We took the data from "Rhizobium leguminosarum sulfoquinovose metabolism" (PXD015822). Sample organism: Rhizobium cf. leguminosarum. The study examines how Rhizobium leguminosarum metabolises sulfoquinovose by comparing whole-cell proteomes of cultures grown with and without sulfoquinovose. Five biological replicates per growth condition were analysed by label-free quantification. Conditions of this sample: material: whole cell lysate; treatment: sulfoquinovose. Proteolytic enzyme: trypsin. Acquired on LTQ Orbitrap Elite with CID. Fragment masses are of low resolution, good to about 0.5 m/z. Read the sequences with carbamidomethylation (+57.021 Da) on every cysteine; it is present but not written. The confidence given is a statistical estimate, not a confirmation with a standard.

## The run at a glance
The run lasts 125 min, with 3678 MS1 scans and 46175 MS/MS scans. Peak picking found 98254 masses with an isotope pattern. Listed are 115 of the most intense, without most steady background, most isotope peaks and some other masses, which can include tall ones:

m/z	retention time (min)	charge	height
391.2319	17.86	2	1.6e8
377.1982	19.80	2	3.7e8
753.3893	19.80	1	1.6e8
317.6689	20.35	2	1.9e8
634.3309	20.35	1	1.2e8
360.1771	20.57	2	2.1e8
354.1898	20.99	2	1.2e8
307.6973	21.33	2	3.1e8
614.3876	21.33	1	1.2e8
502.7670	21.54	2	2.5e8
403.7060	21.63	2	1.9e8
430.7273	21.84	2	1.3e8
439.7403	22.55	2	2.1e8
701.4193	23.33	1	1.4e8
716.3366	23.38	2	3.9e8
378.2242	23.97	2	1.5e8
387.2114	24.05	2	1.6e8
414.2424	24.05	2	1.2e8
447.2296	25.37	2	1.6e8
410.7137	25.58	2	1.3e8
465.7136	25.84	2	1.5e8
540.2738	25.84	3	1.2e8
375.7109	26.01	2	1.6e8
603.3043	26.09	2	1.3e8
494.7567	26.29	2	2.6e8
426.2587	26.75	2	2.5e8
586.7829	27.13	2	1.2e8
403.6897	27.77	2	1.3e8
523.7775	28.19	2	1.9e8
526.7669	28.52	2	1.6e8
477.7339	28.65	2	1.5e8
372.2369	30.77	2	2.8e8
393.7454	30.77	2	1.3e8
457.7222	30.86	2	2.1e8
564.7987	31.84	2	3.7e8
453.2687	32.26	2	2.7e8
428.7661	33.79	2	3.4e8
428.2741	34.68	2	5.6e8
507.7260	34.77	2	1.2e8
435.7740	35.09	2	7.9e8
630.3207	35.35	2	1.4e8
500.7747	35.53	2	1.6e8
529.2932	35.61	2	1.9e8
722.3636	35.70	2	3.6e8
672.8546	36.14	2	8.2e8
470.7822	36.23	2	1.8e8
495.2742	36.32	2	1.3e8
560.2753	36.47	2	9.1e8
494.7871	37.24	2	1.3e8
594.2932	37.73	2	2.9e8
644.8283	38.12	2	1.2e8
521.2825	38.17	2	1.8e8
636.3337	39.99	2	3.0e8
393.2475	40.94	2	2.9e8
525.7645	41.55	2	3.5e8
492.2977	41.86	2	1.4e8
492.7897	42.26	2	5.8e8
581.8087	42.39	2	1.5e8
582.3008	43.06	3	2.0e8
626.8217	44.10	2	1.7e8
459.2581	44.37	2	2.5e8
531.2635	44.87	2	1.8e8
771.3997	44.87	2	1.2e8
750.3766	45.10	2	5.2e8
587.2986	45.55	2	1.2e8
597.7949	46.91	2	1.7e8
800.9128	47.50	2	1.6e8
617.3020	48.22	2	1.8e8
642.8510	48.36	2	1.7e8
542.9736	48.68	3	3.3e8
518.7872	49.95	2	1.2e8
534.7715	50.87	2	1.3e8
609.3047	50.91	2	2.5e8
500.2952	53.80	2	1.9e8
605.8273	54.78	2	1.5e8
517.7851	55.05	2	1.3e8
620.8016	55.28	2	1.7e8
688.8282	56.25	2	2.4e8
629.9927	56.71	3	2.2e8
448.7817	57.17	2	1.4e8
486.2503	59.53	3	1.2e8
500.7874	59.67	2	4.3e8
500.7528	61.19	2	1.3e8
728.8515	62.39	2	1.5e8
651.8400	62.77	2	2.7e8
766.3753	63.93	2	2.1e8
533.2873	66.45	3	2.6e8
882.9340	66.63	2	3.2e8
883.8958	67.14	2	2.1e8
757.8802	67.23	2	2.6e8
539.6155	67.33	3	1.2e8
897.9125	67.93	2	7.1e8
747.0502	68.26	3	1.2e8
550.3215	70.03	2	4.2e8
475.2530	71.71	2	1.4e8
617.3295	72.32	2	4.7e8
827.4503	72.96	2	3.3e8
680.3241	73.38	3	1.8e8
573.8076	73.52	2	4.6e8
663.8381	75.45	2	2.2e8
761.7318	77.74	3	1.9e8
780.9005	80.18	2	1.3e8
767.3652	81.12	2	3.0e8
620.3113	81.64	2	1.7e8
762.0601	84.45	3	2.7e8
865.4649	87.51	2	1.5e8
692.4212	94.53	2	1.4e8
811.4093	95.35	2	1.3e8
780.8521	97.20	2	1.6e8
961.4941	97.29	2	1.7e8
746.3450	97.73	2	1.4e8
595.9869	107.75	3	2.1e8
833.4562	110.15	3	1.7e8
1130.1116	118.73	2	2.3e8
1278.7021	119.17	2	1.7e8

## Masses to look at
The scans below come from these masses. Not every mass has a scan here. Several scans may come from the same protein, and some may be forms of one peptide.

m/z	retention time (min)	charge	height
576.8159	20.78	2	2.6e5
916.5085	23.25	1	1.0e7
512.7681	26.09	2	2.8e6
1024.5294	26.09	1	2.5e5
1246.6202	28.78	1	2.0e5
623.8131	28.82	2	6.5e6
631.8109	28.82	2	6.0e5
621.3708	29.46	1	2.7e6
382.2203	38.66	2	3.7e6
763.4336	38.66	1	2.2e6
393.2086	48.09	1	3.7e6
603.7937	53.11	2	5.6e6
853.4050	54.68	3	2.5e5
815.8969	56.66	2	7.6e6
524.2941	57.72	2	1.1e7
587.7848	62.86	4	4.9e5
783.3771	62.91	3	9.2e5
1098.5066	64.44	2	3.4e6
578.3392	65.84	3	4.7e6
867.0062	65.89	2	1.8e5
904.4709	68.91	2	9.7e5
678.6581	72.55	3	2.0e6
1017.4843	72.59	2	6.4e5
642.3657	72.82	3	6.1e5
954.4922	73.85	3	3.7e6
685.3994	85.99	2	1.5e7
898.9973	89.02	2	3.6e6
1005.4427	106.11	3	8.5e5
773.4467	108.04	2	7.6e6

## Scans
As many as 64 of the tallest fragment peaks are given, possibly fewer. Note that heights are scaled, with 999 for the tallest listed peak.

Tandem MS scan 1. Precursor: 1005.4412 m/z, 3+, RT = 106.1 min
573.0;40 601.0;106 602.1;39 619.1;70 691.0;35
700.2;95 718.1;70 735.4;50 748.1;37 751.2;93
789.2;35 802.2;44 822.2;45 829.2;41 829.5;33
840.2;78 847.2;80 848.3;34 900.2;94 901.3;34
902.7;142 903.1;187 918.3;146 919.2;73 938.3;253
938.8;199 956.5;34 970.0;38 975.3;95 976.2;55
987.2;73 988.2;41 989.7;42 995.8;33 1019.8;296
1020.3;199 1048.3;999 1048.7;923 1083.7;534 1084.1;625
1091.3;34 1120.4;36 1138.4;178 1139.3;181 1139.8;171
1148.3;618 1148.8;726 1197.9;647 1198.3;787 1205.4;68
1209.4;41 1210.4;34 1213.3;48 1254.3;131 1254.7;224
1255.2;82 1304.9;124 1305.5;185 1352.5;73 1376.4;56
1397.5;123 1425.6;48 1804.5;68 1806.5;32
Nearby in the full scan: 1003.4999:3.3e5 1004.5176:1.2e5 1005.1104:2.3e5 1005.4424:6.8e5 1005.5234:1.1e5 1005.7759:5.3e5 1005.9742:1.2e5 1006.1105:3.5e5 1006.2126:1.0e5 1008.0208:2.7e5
Candidate peptides: unidentified

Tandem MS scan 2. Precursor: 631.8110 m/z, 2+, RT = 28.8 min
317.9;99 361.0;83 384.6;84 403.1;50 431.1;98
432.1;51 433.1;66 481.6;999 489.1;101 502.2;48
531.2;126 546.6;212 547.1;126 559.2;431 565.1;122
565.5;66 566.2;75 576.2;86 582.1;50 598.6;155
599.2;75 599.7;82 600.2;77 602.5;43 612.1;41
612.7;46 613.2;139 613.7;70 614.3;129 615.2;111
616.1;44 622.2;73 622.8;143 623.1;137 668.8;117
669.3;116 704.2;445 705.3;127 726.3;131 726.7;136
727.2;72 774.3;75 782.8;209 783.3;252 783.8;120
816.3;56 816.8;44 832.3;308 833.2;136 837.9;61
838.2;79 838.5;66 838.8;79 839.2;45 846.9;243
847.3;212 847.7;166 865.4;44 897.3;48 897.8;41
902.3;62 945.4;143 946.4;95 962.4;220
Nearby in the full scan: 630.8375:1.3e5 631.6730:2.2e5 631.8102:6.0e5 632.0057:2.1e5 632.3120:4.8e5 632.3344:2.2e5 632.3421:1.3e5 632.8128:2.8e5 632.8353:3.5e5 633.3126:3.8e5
Candidate peptides:
1) VAM(ox)IQAGSGAADR: confident
Source protein: Multiple sugar transport system substrate-binding protein (GGE66_002275, A0A7X0DSD9, Rhizobium leguminosarum)
Peak labels:
704.2	y(8)
559.2	b(5)
832.3	y(9)
622.8	precursor-H2O^2
945.4	y(10)
613.2	b(6)-NH3
833.2	y(9) M+1
705.3	y(8) M+1
531.2	a(5)
669.3	b(7)-H2O
489.1	y(5)
317.9	b(3)
431.1	b(4)
946.4	y(10) M+1
576.2	y(6)
361.0	y(3)
774.3	b(8)
902.3	b(10)
403.1	a(4)

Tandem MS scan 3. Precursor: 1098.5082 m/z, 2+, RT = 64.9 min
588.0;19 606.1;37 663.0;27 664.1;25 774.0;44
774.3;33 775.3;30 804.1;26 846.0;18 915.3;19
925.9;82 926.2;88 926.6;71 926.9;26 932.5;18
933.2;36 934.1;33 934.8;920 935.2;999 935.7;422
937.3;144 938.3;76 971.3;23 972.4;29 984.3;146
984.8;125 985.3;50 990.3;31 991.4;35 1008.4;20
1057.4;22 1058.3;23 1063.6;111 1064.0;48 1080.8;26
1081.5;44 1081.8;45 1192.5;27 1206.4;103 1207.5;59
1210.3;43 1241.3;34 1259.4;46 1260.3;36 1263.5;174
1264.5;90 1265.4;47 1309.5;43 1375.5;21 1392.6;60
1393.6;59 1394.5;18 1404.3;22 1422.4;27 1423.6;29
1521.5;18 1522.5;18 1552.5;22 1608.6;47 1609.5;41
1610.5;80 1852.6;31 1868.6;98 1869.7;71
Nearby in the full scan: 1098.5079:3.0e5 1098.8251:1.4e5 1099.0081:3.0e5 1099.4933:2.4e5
Candidate peptides:
1) DIVPYSEEGPTAYEQNEVR: confident
Source protein: Multiple sugar transport system substrate-binding protein (GGE66_002275, A0A7X0DSD9, Rhizobium leguminosarum)
Peak labels:
935.2	y(16)^2
1263.5	y(11)
984.3	y(17)^2
937.3	y(7)
1206.4	y(10)
1868.6	y(16)
1264.5	y(11) M+1
925.9	y(16)-H2O^2
938.3	y(7) M+1
1869.7	y(16) M+1
1392.6	y(12)
1207.5	y(10) M+1
1393.6	y(12) M+1
1608.6	y(14)
1259.4	b(12)
1609.5	y(14) M+1
933.2	b(8)
1260.3	b(12) M+1
991.4	y(8)-NH3
1241.3	b(12)-H2O
774.3	y(6)
990.3	b(9)
972.4	b(9)-H2O
1423.6	b(13) M+1
1422.4	b(13)
804.1	b(7)
1375.5	y(12)-NH3
1008.4	y(8)
915.3	b(8)-H2O
1521.5	y(13)
1522.5	y(13) M+1

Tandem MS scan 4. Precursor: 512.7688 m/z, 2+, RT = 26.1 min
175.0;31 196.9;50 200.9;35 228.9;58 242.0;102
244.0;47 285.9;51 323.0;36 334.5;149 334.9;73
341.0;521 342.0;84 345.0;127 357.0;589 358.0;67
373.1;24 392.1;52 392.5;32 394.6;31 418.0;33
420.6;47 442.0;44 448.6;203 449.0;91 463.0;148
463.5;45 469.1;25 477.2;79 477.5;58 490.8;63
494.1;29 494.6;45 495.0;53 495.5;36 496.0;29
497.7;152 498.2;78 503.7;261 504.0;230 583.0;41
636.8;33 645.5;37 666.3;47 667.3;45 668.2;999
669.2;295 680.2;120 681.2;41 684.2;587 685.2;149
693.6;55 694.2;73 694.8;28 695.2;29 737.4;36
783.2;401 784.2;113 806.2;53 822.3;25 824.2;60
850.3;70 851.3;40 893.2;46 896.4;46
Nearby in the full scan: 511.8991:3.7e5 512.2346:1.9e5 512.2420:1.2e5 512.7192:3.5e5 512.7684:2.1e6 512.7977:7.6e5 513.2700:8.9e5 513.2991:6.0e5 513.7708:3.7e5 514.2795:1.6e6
Candidate peptides:
1) AGLDPETPPK: confident
Source protein: a variant or close relative of Multiple sugar transport system substrate-binding protein (GGE66_002275, A0A7X0DSD9, Rhizobium leguminosarum)
Peak labels:
668.2	y(6)
357.0	b(4)
684.2	b(7)
341.0	y(3)
783.2	y(7)
669.2	y(6) M+1
503.7	precursor-H2O^2
448.6	y(8)^2
685.2	b(7) M+1
334.5	y(6)^2
784.2	y(7) M+1
242.0	b(3)
477.2	y(9)^2
850.3	a(9)
358.0	b(4) M+1
392.1	y(7)^2
244.0	y(2)
666.3	b(7)-H2O
896.4	y(8)
442.0	y(4)

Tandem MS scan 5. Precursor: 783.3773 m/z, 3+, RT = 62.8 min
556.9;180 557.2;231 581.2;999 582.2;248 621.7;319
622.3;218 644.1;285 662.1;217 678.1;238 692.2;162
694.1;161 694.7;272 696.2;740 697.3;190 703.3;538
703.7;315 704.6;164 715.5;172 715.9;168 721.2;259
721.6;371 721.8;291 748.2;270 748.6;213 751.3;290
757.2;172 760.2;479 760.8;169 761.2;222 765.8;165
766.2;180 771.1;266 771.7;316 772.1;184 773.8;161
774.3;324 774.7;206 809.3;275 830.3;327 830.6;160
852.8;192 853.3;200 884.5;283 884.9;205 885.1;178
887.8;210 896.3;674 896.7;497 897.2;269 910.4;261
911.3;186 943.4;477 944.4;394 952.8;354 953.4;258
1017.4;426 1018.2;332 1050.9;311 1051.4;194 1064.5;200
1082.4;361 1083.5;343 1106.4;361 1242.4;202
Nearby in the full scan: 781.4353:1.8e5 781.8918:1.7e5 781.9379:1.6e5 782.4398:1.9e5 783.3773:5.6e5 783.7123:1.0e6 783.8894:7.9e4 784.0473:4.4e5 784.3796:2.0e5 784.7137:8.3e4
Candidate peptides:
1) ADKEISWIYCGDTIDPVHTK: confident
Source protein: Multiple sugar transport system substrate-binding protein (GGE66_002275, A0A7X0DSD9, Rhizobium leguminosarum)
Peak labels:
581.2	y(5)
696.2	y(6)
896.3	y(15)^2
703.3	y(12)^2
760.2	y(13)^2
943.4	b(8)
1017.4	y(17)^2
721.6	y(18)^3
1082.4	y(10)
1106.4	b(9)
952.8	y(16)^2
830.3	b(7)
621.7	y(11)^2
1050.9	b(18)^2
644.1	b(6)
884.5	b(15)^2
809.3	y(7)
910.4	y(8)
582.2	y(5) M+1
557.2	b(5)
662.1	b(11)^2
1242.4	y(11)
853.3	y(14)^2
697.3	y(6) M+1
911.3	y(8) M+1

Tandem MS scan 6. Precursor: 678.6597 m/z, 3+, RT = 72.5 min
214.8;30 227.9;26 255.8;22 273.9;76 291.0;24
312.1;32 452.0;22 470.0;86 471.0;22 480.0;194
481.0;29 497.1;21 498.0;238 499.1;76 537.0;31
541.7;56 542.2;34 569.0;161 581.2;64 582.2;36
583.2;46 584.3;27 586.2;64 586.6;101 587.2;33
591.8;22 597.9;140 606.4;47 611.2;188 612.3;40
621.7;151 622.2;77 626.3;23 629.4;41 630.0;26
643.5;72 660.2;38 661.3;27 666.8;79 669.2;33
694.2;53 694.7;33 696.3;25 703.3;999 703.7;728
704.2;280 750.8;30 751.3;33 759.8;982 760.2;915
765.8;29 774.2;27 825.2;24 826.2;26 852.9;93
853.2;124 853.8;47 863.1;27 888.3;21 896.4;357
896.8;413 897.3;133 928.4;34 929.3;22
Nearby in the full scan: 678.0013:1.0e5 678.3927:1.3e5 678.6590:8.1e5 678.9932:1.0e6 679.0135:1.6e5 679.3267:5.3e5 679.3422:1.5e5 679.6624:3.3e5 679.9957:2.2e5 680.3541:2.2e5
Compared with scan 5, this peptide measures about 314.15 Da lighter. Recurring here: scan 5's y(5), y(6), y(11)^2, y(12)^2, y(13)^2, y(14)^2 and y(15)^2. Shifted by that mass: scan 5's b(8) to 629.4 (b(5) here).
Candidate peptides:
1) EISWIYCGDTIDPVHTK: confident
Source protein: Multiple sugar transport system substrate-binding protein (GGE66_002275, A0A7X0DSD9, Rhizobium leguminosarum)
Peak labels:
703.3	y(12)^2
759.8	y(13)^2
896.8	y(15)^2
611.2	b(5)-H2O
569.0	y(14)^3
621.7	y(11)^2
597.9	y(15)^3
853.2	y(14)^2
581.2	y(5)
541.7	y(10)^2
629.4	b(5)
612.3	b(5)-H2O M+1
696.3	y(6)

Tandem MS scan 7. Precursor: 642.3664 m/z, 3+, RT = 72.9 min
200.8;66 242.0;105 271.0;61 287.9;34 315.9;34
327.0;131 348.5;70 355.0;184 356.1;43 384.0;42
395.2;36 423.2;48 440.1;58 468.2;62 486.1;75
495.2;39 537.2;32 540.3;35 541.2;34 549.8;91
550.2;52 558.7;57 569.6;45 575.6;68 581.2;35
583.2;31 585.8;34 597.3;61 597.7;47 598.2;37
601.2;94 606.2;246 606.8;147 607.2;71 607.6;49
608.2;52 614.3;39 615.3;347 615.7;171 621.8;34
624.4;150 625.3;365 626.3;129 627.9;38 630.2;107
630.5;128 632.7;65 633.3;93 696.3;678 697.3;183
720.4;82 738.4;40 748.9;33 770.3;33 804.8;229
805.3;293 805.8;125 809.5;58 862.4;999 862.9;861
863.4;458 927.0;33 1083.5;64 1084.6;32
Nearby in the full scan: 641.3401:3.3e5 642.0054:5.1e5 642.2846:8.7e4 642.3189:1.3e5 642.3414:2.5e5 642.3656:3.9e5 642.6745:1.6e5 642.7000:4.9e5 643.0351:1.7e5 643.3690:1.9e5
Candidate peptides:
1) KTQISWGITTLPLGPNAK: unlikely
Source protein: Multiple sugar transport system substrate-binding protein (GGE66_002275, A0A7X0DSD9, Rhizobium leguminosarum), if the peptide is right
Peak labels:
696.3	y(7)
615.3	b(11)^2
697.3	y(7) M+1
606.8	b(11)-H2O^2 or b(11)-NH3^2
549.8	b(10)-H2O^2
720.4	b(13)^2
809.5	y(8)
540.3	b(5)-H2O

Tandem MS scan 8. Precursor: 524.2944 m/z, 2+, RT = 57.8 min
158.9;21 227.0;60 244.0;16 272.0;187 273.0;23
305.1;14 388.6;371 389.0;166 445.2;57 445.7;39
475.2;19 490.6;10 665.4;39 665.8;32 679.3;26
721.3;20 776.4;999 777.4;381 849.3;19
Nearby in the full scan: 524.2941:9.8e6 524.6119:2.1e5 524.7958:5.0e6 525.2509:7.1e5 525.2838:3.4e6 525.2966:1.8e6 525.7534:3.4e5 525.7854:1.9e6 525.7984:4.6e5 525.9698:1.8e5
Candidate peptides:
1) TGIPGFGLSAK: confident
Source protein: Multiple sugar transport system substrate-binding protein (GGE66_002275, A0A7X0DSD9, Rhizobium leguminosarum)
Peak labels:
776.4	y(8)
777.4	y(8) M+1
388.6	y(8)^2
272.0	b(3)
445.2	y(9)^2
679.3	y(7)
158.9	b(2)
475.2	y(5)
244.0	a(3)
305.1	y(3)

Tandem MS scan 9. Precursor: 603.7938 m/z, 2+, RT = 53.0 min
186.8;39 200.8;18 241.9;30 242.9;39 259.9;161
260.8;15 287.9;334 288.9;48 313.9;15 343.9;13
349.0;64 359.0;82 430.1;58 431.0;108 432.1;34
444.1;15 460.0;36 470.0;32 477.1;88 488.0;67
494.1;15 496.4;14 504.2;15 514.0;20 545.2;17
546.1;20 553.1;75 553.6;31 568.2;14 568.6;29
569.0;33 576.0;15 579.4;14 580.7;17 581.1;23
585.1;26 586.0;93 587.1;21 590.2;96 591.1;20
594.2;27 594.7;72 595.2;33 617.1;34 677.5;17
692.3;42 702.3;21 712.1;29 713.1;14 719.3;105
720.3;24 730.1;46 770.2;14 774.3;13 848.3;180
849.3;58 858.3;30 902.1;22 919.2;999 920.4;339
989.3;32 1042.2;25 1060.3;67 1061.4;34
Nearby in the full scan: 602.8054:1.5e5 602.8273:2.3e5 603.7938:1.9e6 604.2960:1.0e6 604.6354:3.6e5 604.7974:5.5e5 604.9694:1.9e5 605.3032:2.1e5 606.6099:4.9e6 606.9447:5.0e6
Candidate peptides:
1) TWAEEIQMAK: confident
Source protein: a variant or close relative of Multiple sugar transport system substrate-binding protein (GGE66_002275, A0A7X0DSD9, Rhizobium leguminosarum)
Peak labels:
919.2	y(8)
920.4	y(8) M+1
287.9	b(2)
848.3	y(7)
259.9	a(2)
719.3	y(6)
590.2	y(5)
477.1	y(4)
359.0	b(3)
553.1	y(9)^2
594.7	precursor-H2O^2
488.0	b(4)
1060.3	b(9)
349.0	y(3)
849.3	y(7) M+1
730.1	b(6)
617.1	b(5)
1061.4	b(9) M+1
470.0	b(4)-H2O
989.3	b(8)
858.3	b(7)
712.1	b(6)-H2O
1042.2	b(9)-H2O
720.3	y(6) M+1
591.1	y(5) M+1
713.1	b(6)-H2O M+1

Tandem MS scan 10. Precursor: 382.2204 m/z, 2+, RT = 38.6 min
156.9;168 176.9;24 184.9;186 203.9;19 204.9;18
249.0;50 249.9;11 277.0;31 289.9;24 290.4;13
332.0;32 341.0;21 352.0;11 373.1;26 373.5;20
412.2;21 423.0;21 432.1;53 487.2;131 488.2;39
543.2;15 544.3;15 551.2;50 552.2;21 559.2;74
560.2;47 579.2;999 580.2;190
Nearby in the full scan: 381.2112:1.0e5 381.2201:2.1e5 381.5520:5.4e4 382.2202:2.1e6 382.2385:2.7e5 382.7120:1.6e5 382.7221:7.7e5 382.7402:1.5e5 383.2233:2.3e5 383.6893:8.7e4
Candidate peptides:
1) AIFLDGK: probable
Source protein: Multiple sugar transport system substrate-binding protein (GGE66_002275, A0A7X0DSD9, Rhizobium leguminosarum)
Peak labels:
579.2	y(5)
580.2	y(5) M+1
184.9	b(2)
156.9	a(2)
432.1	y(4)
560.2	b(5)
332.0	b(3)
373.1	precursor-H2O^2

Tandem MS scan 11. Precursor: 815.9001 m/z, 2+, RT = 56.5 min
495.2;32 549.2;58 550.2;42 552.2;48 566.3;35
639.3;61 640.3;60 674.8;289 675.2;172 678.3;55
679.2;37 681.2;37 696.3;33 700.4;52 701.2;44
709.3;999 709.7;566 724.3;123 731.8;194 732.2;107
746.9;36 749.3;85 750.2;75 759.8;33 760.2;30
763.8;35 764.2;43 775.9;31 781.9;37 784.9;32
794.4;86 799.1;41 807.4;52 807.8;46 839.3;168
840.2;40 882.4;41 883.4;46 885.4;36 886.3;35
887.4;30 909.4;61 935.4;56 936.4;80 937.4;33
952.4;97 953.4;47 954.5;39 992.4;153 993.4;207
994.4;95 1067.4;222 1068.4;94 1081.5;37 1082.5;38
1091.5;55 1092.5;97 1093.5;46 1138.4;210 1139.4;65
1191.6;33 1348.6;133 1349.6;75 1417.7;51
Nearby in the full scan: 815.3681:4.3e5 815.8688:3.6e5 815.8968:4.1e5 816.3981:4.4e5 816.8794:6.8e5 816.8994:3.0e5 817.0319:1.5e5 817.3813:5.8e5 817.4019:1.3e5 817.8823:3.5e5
Candidate peptides:
1) ITPEVVGWAQCQDK: confident
Source protein: Multiple sugar transport system substrate-binding protein (GGE66_002275, A0A7X0DSD9, Rhizobium leguminosarum)
Peak labels:
709.3	y(12)^2
992.4	y(8)
732.2	y(6)-NH3
749.3	y(6)
639.3	b(6)
1091.5	y(9)
882.4	b(8)
1081.5	b(10)
696.3	b(7)

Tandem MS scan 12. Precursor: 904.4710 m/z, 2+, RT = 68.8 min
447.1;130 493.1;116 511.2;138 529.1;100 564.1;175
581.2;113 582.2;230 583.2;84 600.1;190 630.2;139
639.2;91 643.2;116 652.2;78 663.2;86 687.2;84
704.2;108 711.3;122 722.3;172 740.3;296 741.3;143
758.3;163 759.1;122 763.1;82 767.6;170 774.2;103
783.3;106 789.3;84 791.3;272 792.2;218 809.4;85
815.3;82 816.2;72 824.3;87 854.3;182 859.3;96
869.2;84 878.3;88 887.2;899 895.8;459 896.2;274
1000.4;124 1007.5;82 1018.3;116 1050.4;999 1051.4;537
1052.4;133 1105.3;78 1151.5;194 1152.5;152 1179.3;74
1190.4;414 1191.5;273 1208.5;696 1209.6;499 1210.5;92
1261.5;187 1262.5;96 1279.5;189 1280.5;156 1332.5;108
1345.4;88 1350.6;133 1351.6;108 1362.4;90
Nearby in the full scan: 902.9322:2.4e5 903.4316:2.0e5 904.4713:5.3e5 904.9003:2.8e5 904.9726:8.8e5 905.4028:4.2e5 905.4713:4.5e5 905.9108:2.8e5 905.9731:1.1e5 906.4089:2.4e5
Candidate peptides:
1) ATTLAAAGTPVAMAYVGSR: confident
Source protein: Multiple sugar transport system substrate-binding protein (GGE66_002275, A0A7X0DSD9, Rhizobium leguminosarum)
Peak labels:
1050.4	y(10)
1208.5	y(12)
1051.4	y(10) M+1
1209.6	y(12) M+1
895.8	precursor-H2O^2
740.3	b(9)-H2O
582.2	b(7)-H2O
1151.5	y(11)
600.1	b(7)
1279.5	y(13)
854.3	y(8)
758.3	b(9)
1280.5	y(13) M+1
1152.5	y(11) M+1
741.3	b(9)-H2O M+1
511.2	b(6)-H2O
1350.6	y(14)
711.3	y(15)^2
581.2	y(5)
1332.5	y(14)-H2O
1351.6	y(14) M+1
783.3	y(7)
529.1	b(6)
639.2	b(8)-H2O
583.2	b(7)-H2O M+1
1007.5	b(12)-H2O
652.2	y(6)

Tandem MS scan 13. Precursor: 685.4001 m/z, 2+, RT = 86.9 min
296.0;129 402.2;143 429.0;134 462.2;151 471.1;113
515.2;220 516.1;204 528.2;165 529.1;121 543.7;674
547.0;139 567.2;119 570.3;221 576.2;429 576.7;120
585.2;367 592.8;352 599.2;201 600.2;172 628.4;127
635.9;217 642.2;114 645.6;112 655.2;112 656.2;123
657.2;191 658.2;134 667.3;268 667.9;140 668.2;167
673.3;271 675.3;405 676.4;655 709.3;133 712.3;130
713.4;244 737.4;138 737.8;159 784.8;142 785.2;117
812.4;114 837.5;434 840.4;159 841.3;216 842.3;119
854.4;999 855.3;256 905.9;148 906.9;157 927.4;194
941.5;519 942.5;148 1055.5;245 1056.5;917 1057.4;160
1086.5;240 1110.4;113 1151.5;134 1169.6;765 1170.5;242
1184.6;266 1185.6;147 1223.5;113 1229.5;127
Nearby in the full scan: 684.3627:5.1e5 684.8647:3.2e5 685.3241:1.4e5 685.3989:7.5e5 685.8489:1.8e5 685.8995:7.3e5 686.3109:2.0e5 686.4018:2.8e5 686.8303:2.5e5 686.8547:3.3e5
Candidate peptides:
1) VTLDSPEILAALK: confident
Source protein: Multiple sugar transport system substrate-binding protein (GGE66_002275, A0A7X0DSD9, Rhizobium leguminosarum)
Peak labels:
854.4	y(8)
1056.5	y(10)
1169.6	y(11)
676.4	precursor-H2O^2
941.5	y(9)
837.5	y(8)-NH3 or b(8)-H2O
585.2	y(11)^2 or a(6)
1170.5	y(11) M+1
515.2	y(5)
635.9	y(12)^2
1057.4	y(10) M+1
942.5	y(9) M+1
402.2	y(4)
1151.5	y(11)-H2O
628.4	y(6)
1223.5	b(12)

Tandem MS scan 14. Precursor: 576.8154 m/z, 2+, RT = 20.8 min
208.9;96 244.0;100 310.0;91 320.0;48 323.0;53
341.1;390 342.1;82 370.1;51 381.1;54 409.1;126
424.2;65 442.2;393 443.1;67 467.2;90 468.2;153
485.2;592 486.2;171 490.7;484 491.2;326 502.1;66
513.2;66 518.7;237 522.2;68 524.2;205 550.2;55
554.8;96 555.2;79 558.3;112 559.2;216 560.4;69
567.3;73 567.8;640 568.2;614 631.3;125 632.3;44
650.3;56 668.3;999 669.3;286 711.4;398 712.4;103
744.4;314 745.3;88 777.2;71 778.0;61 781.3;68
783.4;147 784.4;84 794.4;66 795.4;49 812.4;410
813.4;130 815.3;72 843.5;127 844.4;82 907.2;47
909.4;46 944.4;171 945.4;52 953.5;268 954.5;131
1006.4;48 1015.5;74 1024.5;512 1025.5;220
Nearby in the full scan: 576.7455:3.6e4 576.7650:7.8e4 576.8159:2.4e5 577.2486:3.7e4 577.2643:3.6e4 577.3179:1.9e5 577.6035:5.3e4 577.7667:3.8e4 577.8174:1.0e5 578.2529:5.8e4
Against scan 4, this peptide measures about 128.09 Da heavier. Recurring here: scan 4's y(2), y(3), y(4), y(6) and y(7). Moved by the same mass: scan 4's b(3) to 370.1 (b(4) here), b(4) to 485.2 (b(5) here), b(7) to 812.4 (b(8) here), y(8) to 1024.5 (y(10) here).
Candidate peptides:
1) KAGLDPETPPK: confident
Source protein: a variant or close relative of Multiple sugar transport system substrate-binding protein (GGE66_002275, A0A7X0DSD9, Rhizobium leguminosarum)
Peak labels:
668.3	y(6)
567.8	precursor-H2O^2
485.2	b(5)
1024.5	y(10)
812.4	b(8)
711.4	b(7)
442.2	y(4)
341.1	y(3)
669.3	y(6) M+1
953.5	y(9)
1025.5	y(10) M+1
486.2	b(5) M+1
468.2	b(5)-NH3
783.4	y(7)
954.5	y(9) M+1
813.4	b(8) M+1
712.4	b(7) M+1
244.0	y(2)
467.2	b(5)-H2O
784.4	y(7) M+1
443.1	y(4) M+1
794.4	b(8)-H2O
424.2	y(4)-H2O
650.3	y(6)-H2O
370.1	b(4)
909.4	b(9)

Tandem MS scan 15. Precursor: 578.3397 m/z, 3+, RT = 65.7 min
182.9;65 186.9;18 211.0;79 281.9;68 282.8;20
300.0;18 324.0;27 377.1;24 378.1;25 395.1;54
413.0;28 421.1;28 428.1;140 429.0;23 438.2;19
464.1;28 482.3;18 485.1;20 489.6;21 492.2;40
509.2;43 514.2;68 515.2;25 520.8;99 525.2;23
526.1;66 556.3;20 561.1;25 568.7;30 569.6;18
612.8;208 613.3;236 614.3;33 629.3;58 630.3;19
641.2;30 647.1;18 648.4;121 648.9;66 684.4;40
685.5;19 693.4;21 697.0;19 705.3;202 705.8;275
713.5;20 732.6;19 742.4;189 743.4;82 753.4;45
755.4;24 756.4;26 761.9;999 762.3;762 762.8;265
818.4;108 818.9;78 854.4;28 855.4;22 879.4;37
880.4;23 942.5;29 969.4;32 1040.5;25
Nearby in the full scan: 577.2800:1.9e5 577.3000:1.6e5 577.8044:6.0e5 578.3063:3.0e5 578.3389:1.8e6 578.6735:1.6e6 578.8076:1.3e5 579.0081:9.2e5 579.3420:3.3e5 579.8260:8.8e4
Candidate peptides:
1) PILNAAIADVAAGKPVGR: probable
Peak labels:
761.9	y(16)^2
705.8	y(15)^2
613.3	y(6)
612.8	y(13)^2
742.4	b(16)-H2O^2
428.1	y(4)
648.4	y(14)^2
818.4	y(17)^2
520.8	y(11)^2
211.0	b(2)
509.2	b(5)
684.4	y(7)
492.2	b(5)-NH3
879.4	b(9)
614.3	y(6) M+1
969.4	y(10)
854.4	y(9)
421.1	b(4)-NH3
378.1	y(8)^2
1040.5	y(11)
755.4	y(8)
525.2	b(11)^2
429.0	y(4) M+1
880.4	b(9) M+1
693.4	b(7)
556.3	y(5)
438.2	b(4)
685.5	y(7) M+1

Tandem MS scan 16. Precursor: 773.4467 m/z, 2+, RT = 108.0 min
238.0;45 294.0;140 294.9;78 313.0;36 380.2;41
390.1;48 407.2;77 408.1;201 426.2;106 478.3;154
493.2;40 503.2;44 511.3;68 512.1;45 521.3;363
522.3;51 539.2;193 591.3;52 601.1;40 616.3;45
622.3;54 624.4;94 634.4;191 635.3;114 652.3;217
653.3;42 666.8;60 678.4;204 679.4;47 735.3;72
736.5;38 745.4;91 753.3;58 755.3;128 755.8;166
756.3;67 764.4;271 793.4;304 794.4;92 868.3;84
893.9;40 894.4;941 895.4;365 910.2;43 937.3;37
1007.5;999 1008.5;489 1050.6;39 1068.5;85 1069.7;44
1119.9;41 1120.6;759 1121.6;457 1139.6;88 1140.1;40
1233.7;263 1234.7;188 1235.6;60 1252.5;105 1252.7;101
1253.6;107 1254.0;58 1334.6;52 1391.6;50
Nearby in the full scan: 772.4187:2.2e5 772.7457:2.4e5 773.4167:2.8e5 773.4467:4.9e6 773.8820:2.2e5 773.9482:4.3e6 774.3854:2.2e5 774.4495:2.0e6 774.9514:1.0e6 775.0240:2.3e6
Candidate peptides:
1) GPGTLLITDSLAIFK: confident
Source protein: Multiple sugar transport system substrate-binding protein (GGE66_002275, A0A7X0DSD9, Rhizobium leguminosarum)
Peak labels:
1007.5	y(9)
894.4	y(8)
1120.6	y(10)
1008.5	y(9) M+1
1121.6	y(10) M+1
895.4	y(8) M+1
521.3	b(6)-H2O
793.4	y(7)
764.4	precursor-H2O^2
1233.7	y(11)
652.3	b(7)
678.4	y(6)
408.1	b(5)-H2O
539.2	b(6)
634.4	b(7)-H2O
478.3	y(4)
294.0	y(2)
426.2	b(5)
1252.7	b(13)
624.4	a(7)
794.4	y(7) M+1
745.4	y(14)^2
1139.6	b(12)
1068.5	b(11)
868.3	b(9)
407.2	y(3)
735.3	b(8)-H2O
511.3	a(6)
753.3	b(8)
591.3	y(5)
1334.6	y(12)
1391.6	y(13)
679.4	y(6) M+1
1069.7	b(11) M+1
653.3	b(7) M+1
1050.6	b(11)-H2O
736.5	b(8)-H2O M+1
313.0	b(4)

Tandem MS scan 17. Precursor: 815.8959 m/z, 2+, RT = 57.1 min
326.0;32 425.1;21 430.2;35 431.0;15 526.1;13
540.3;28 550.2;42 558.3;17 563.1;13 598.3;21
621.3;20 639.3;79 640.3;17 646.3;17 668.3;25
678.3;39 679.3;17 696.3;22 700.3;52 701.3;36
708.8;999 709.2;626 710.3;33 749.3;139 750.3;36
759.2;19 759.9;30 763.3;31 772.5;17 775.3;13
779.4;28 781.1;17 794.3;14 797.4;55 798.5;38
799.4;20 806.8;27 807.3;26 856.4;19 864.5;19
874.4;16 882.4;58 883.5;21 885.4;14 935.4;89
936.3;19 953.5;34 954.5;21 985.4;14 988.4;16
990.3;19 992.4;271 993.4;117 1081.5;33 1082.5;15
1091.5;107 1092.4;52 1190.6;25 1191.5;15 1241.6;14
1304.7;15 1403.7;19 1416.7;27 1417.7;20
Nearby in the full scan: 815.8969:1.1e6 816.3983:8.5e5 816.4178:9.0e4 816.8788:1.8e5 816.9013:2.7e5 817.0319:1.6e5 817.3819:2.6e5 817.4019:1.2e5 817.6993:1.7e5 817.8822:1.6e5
Same precursor as scan 11. The peaks in common include scan 11's b(6), b(7), b(8), b(10), y(6), y(8), y(9) and y(12)^2.
Candidate peptides:
1) ITPEVVGWAQCQDK: confident
Source protein: Multiple sugar transport system substrate-binding protein (GGE66_002275, A0A7X0DSD9, Rhizobium leguminosarum)
Peak labels:
708.8	y(12)^2
992.4	y(8)
749.3	y(6)
993.4	y(8) M+1
1091.5	y(9)
935.4	y(7)
639.3	b(6)
882.4	b(8)
1092.4	y(9) M+1
550.2	y(4)
678.3	y(5)
750.3	y(6) M+1
953.5	b(9)
1081.5	b(10)
540.3	b(5)
806.8	precursor-H2O^2
1416.7	y(12)
1190.6	y(10)
668.3	a(7)
696.3	b(7)
883.5	b(8) M+1
954.5	b(9) M+1
621.3	b(6)-H2O
1417.7	y(12) M+1
936.3	y(7) M+1
864.5	b(8)-H2O
679.3	y(5) M+1
640.3	b(6) M+1
1082.5	b(10) M+1
1191.5	y(10) M+1
1241.6	b(11)

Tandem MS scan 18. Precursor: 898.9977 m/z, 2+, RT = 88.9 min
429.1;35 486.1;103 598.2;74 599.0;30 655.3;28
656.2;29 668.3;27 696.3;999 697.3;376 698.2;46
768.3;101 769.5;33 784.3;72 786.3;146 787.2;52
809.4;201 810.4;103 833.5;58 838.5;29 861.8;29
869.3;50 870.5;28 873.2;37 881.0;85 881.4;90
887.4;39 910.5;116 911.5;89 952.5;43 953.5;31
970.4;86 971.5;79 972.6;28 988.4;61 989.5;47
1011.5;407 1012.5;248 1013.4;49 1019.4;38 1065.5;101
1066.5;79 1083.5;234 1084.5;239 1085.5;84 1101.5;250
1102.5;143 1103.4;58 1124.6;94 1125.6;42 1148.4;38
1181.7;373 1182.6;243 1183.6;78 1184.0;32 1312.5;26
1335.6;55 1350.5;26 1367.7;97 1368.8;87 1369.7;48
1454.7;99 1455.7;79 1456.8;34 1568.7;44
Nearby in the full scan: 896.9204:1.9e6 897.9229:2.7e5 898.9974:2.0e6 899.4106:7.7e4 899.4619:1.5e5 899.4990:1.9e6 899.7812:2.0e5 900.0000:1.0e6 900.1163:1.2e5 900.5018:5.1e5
Candidate peptides:
1) TQISWGITTLPLGPNAK: confident
Source protein: Multiple sugar transport system substrate-binding protein (GGE66_002275, A0A7X0DSD9, Rhizobium leguminosarum)
Peak labels:
696.3	y(7)
1011.5	y(10)
697.3	y(7) M+1
1181.7	y(12)
1101.5	b(10)
1012.5	y(10) M+1
1182.6	y(12) M+1
1084.5	b(10)-NH3
1083.5	b(10)-H2O
809.4	y(8)
786.3	b(7)
1102.5	b(10) M+1
910.5	y(9)
810.4	y(8) M+1
486.1	y(5)
768.3	b(7)-H2O
1454.7	y(14)
1367.7	y(13)
1124.6	y(11)
970.4	b(9)-H2O
1085.5	b(10)-NH3 M+1
1455.7	y(14) M+1
598.2	b(5)-H2O
784.3	y(15)^2
988.4	b(9)
787.2	b(7) M+1
869.3	b(8)-H2O
989.5	b(9) M+1
1125.6	y(11) M+1
887.4	b(8)
429.1	y(4)
769.5	b(7)-H2O M+1
599.0	b(5)-H2O M+1
656.2	b(6)-NH3
655.3	b(6)-H2O

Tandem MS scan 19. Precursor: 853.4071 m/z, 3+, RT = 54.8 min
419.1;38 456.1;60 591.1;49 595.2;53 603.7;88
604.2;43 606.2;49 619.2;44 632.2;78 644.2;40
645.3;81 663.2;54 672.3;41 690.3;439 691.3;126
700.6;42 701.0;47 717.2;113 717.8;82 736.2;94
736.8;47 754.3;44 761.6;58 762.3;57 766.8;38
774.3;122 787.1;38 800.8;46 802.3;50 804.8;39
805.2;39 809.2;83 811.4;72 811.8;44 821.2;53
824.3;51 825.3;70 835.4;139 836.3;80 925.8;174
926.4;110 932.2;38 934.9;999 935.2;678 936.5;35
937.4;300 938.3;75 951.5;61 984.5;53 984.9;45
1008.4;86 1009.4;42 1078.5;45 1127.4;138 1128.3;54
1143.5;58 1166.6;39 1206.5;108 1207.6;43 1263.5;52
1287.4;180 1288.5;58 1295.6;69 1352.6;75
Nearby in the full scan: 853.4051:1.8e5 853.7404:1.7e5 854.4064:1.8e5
Against scan 3, this peptide measures about 362.20 Da heavier. The peaks in common include scan 3's y(6), y(7), y(8), y(10), y(11), y(16)^2 and y(17)^2. Shifted by that mass: scan 3's b(7) to 1166.6 (b(10) here), b(8) to 1295.6 (b(11) here), b(9) to 1352.6 (b(12) here).
Candidate peptides:
1) AYKDIVPYSEEGPTAYEQNEVR: confident
Source protein: Multiple sugar transport system substrate-binding protein (GGE66_002275, A0A7X0DSD9, Rhizobium leguminosarum)
Peak labels:
934.9	y(16)^2
690.3	b(6)
937.4	y(7)
925.8	y(16)-H2O^2
691.3	b(6) M+1
774.3	y(6)
1206.5	y(10)
603.7	y(10)^2
1008.4	y(8)
645.3	y(5)
632.2	y(11)^2
1352.6	b(12)
938.3	y(7) M+1
811.4	b(15)^2
1295.6	b(11)
984.5	y(17)^2
1263.5	y(11)
1078.5	b(19)^2
1207.6	y(10) M+1
1009.4	y(8) M+1
672.3	b(6)-H2O
804.8	y(14)^2
1166.6	b(10)

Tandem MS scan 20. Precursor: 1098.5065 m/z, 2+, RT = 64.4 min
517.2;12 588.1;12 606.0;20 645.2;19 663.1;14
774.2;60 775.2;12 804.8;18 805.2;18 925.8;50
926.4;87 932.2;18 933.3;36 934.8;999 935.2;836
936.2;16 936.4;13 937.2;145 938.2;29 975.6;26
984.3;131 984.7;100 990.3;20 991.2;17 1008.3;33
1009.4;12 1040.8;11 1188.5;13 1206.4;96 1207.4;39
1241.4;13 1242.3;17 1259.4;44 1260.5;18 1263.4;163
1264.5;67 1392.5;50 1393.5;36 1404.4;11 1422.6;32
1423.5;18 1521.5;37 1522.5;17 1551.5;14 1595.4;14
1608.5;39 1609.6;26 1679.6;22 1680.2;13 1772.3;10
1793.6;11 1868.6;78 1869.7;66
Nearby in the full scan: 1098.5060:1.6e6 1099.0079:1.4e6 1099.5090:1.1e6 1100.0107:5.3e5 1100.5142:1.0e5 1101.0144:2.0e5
The same precursor as scan 3. Recurring here: scan 3's y(10), y(11), y(12), y(13), y(14), y(16), y(16)^2 and y(17)^2.
Candidate peptides:
1) DIVPYSEEGPTAYEQNEVR: confident
Source protein: Multiple sugar transport system substrate-binding protein (GGE66_002275, A0A7X0DSD9, Rhizobium leguminosarum)
Peak labels:
934.8	y(16)^2
1263.4	y(11)
937.2	y(7)
984.3	y(17)^2
1206.4	y(10)
1868.6	y(16)
1264.5	y(11) M+1
1869.7	y(16) M+1
774.2	y(6)
925.8	y(16)-H2O^2
1392.5	y(12)
1259.4	b(12)
1207.4	y(10) M+1
1608.5	y(14)
1521.5	y(13)
1393.5	y(12) M+1
933.3	b(8)
1008.3	y(8)
1422.6	b(13)
938.2	y(7) M+1
1609.6	y(14) M+1
1679.6	b(15)
645.2	y(5)
1260.5	b(12) M+1
1423.5	b(13) M+1
1522.5	y(13) M+1
1241.4	b(12)-H2O
1009.4	y(8) M+1
775.2	y(6) M+1
588.1	b(5)
1793.6	b(16)
1404.4	b(13)-H2O

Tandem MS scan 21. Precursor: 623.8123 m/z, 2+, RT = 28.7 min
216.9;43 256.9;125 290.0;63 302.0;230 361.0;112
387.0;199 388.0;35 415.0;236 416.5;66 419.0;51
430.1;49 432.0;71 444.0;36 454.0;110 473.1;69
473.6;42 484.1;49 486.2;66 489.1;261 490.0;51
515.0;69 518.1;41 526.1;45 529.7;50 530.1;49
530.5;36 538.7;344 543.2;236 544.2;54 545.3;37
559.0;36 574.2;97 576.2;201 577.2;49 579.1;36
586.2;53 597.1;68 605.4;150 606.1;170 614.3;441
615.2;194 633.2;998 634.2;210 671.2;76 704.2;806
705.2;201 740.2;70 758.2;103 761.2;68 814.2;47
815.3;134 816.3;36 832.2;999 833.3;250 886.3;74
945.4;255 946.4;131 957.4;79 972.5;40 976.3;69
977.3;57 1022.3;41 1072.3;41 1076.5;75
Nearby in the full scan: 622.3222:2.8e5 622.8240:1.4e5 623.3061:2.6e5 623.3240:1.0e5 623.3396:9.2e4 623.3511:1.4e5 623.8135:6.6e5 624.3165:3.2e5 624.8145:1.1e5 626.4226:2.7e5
Compared with scan 2, the neutral mass is about 16.00 Da lighter. Recurring here: that scan's y(3), y(5), y(6), y(8), y(9) and y(10). Shifted by that mass: scan 2's b(3) to 302.0, b(5) to 543.2, b(8) to 758.2, b(10) to 886.3.
Candidate peptides:
1) VAMIQAGSGAADR: confident
Source protein: Multiple sugar transport system substrate-binding protein (GGE66_002275, A0A7X0DSD9, Rhizobium leguminosarum)
Peak labels:
832.2	y(9)
633.2	y(7)
704.2	y(8)
538.7	y(11)^2
489.1	y(5)
945.4	y(10)
833.3	y(9) M+1
543.2	b(5)
415.0	b(4) or y(4)-NH3
302.0	b(3)
634.2	y(7) M+1
576.2	y(6)
705.2	y(8) M+1
387.0	a(4)
815.3	b(9)
946.4	y(10) M+1
361.0	y(3)
758.2	b(8)
574.2	y(12)^2
957.4	b(11)
671.2	b(7)
1076.5	y(11)
886.3	b(10)
432.0	y(4)
740.2	b(8)-H2O
473.1	y(10)^2
597.1	b(6)-NH3
290.0	y(2)
544.2	b(5) M+1
586.2	a(6)
490.0	y(5) M+1
577.2	y(6) M+1
814.2	y(9)-H2O
526.1	b(5)-NH3
1072.3	b(12)
816.3	b(9) M+1
559.0	y(6)-NH3

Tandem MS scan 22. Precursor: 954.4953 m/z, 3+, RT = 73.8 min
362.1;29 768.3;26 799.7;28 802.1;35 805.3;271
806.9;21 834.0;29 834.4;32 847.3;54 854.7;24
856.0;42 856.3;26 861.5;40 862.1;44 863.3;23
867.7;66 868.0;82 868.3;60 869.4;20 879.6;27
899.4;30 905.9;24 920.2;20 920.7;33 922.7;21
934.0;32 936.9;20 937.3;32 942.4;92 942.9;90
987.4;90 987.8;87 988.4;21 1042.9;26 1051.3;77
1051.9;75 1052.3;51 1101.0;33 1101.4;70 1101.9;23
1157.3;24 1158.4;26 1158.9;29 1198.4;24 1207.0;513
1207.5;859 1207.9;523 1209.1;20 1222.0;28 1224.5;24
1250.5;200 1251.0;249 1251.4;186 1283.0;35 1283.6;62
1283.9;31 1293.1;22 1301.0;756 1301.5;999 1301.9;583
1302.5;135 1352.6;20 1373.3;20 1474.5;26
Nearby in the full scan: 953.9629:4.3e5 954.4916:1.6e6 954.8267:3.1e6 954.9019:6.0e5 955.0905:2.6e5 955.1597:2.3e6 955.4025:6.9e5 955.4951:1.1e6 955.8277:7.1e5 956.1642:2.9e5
Candidate peptides:
1) FITSPDVQSEYELQGGAGLTPLRPSAK: probable
Source protein: Multiple sugar transport system substrate-binding protein (GGE66_002275, A0A7X0DSD9, Rhizobium leguminosarum)
Peak labels:
1301.5	y(25)^2
1207.5	y(23)^2
805.3	y(23)^3
1251.0	y(24)^2
987.4	y(19)^2
1101.0	y(21)^2
362.1	b(3)
879.6	y(17)^2
1352.6	y(14)

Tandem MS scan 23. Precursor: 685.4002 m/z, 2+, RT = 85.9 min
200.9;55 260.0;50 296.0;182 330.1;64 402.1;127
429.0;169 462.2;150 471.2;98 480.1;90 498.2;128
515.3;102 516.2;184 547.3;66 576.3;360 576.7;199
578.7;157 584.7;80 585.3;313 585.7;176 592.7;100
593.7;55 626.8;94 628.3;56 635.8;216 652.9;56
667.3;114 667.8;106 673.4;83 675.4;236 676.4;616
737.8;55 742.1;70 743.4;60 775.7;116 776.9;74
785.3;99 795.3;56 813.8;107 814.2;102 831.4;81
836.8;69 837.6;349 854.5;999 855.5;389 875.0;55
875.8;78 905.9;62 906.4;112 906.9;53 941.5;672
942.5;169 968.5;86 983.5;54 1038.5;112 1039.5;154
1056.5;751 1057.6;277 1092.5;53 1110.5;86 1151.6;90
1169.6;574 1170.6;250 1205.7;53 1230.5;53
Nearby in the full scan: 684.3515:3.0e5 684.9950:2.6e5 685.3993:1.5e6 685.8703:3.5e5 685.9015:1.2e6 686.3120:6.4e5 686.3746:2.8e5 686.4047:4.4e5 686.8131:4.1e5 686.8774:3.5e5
Same precursor as scan 13. Recurring here: that scan's y(4), y(5), y(6), y(8), y(9), y(10), y(11) and y(12)^2.
Candidate peptides:
1) VTLDSPEILAALK: confident
Source protein: Multiple sugar transport system substrate-binding protein (GGE66_002275, A0A7X0DSD9, Rhizobium leguminosarum)
Peak labels:
854.5	y(8)
1056.5	y(10)
941.5	y(9)
676.4	precursor-H2O^2
1169.6	y(11)
576.3	y(11)-H2O^2
585.3	y(11)^2
1057.6	y(10) M+1
1170.6	y(11) M+1
635.8	y(12)^2
516.2	b(5)
942.5	y(9) M+1
1039.5	b(10)
498.2	b(5)-H2O
402.1	y(4)
1038.5	y(10)-H2O
515.3	y(5)
471.2	y(9)^2
1151.6	y(11)-H2O
968.5	b(9)
1110.5	b(11)
628.3	y(6)
1092.5	b(11)-H2O
1205.7	b(12)-H2O

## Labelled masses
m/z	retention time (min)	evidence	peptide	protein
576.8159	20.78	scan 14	KAGLDPETPPK	a variant or close relative of Multiple sugar transport system substrate-binding protein (A0A7X0DSD9)
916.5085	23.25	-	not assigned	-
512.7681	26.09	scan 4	AGLDPETPPK	a variant or close relative of Multiple sugar transport system substrate-binding protein (A0A7X0DSD9)
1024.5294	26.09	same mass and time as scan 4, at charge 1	AGLDPETPPK	a variant or close relative of Multiple sugar transport system substrate-binding protein (A0A7X0DSD9)
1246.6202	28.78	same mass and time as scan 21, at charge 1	VAMIQAGSGAADR	Multiple sugar transport system substrate-binding protein (A0A7X0DSD9)
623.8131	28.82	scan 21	VAMIQAGSGAADR	Multiple sugar transport system substrate-binding protein (A0A7X0DSD9)
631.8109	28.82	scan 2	VAM(ox)IQAGSGAADR	Multiple sugar transport system substrate-binding protein (A0A7X0DSD9)
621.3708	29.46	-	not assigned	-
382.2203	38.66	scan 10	AIFLDGK	Multiple sugar transport system substrate-binding protein (A0A7X0DSD9)
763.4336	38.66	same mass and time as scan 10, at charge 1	AIFLDGK	Multiple sugar transport system substrate-binding protein (A0A7X0DSD9)
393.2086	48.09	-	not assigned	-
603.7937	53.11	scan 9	TWAEEIQMAK	a variant or close relative of Multiple sugar transport system substrate-binding protein (A0A7X0DSD9)
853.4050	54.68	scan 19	AYKDIVPYSEEGPTAYEQNEVR	Multiple sugar transport system substrate-binding protein (A0A7X0DSD9)
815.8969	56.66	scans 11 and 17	ITPEVVGWAQCQDK	Multiple sugar transport system substrate-binding protein (A0A7X0DSD9)
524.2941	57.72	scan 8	TGIPGFGLSAK	Multiple sugar transport system substrate-binding protein (A0A7X0DSD9)
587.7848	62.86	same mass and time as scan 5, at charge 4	ADKEISWIYCGDTIDPVHTK	Multiple sugar transport system substrate-binding protein (A0A7X0DSD9)
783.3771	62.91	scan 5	ADKEISWIYCGDTIDPVHTK	Multiple sugar transport system substrate-binding protein (A0A7X0DSD9)
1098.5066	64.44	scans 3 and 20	DIVPYSEEGPTAYEQNEVR	Multiple sugar transport system substrate-binding protein (A0A7X0DSD9)
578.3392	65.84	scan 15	PILNAAIADVAAGKPVGR	-
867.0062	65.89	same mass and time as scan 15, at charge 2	PILNAAIADVAAGKPVGR	-
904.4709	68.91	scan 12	ATTLAAAGTPVAMAYVGSR	Multiple sugar transport system substrate-binding protein (A0A7X0DSD9)
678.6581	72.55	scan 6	EISWIYCGDTIDPVHTK	Multiple sugar transport system substrate-binding protein (A0A7X0DSD9)
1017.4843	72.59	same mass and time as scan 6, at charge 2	EISWIYCGDTIDPVHTK	Multiple sugar transport system substrate-binding protein (A0A7X0DSD9)
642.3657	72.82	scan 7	KTQISWGITTLPLGPNAK (only a guess)	Multiple sugar transport system substrate-binding protein (A0A7X0DSD9), if the peptide is right
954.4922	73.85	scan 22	FITSPDVQSEYELQGGAGLTPLRPSAK	Multiple sugar transport system substrate-binding protein (A0A7X0DSD9)
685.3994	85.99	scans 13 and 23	VTLDSPEILAALK	Multiple sugar transport system substrate-binding protein (A0A7X0DSD9)
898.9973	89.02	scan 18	TQISWGITTLPLGPNAK	Multiple sugar transport system substrate-binding protein (A0A7X0DSD9)
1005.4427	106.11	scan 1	not assigned	-
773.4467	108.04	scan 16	GPGTLLITDSLAIFK	Multiple sugar transport system substrate-binding protein (A0A7X0DSD9)

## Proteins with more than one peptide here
- Scans 2, 3, 4, 5, 6, 8, 9, 10, 11, 12, 13, 14, 16, 17, 18, 19, 20, 21, 22 and 23: 16 peptides of Multiple sugar transport system substrate-binding protein (GGE66_002275, A0A7X0DSD9, Rhizobium leguminosarum) or of its close relatives. Scan 7 may belong here too.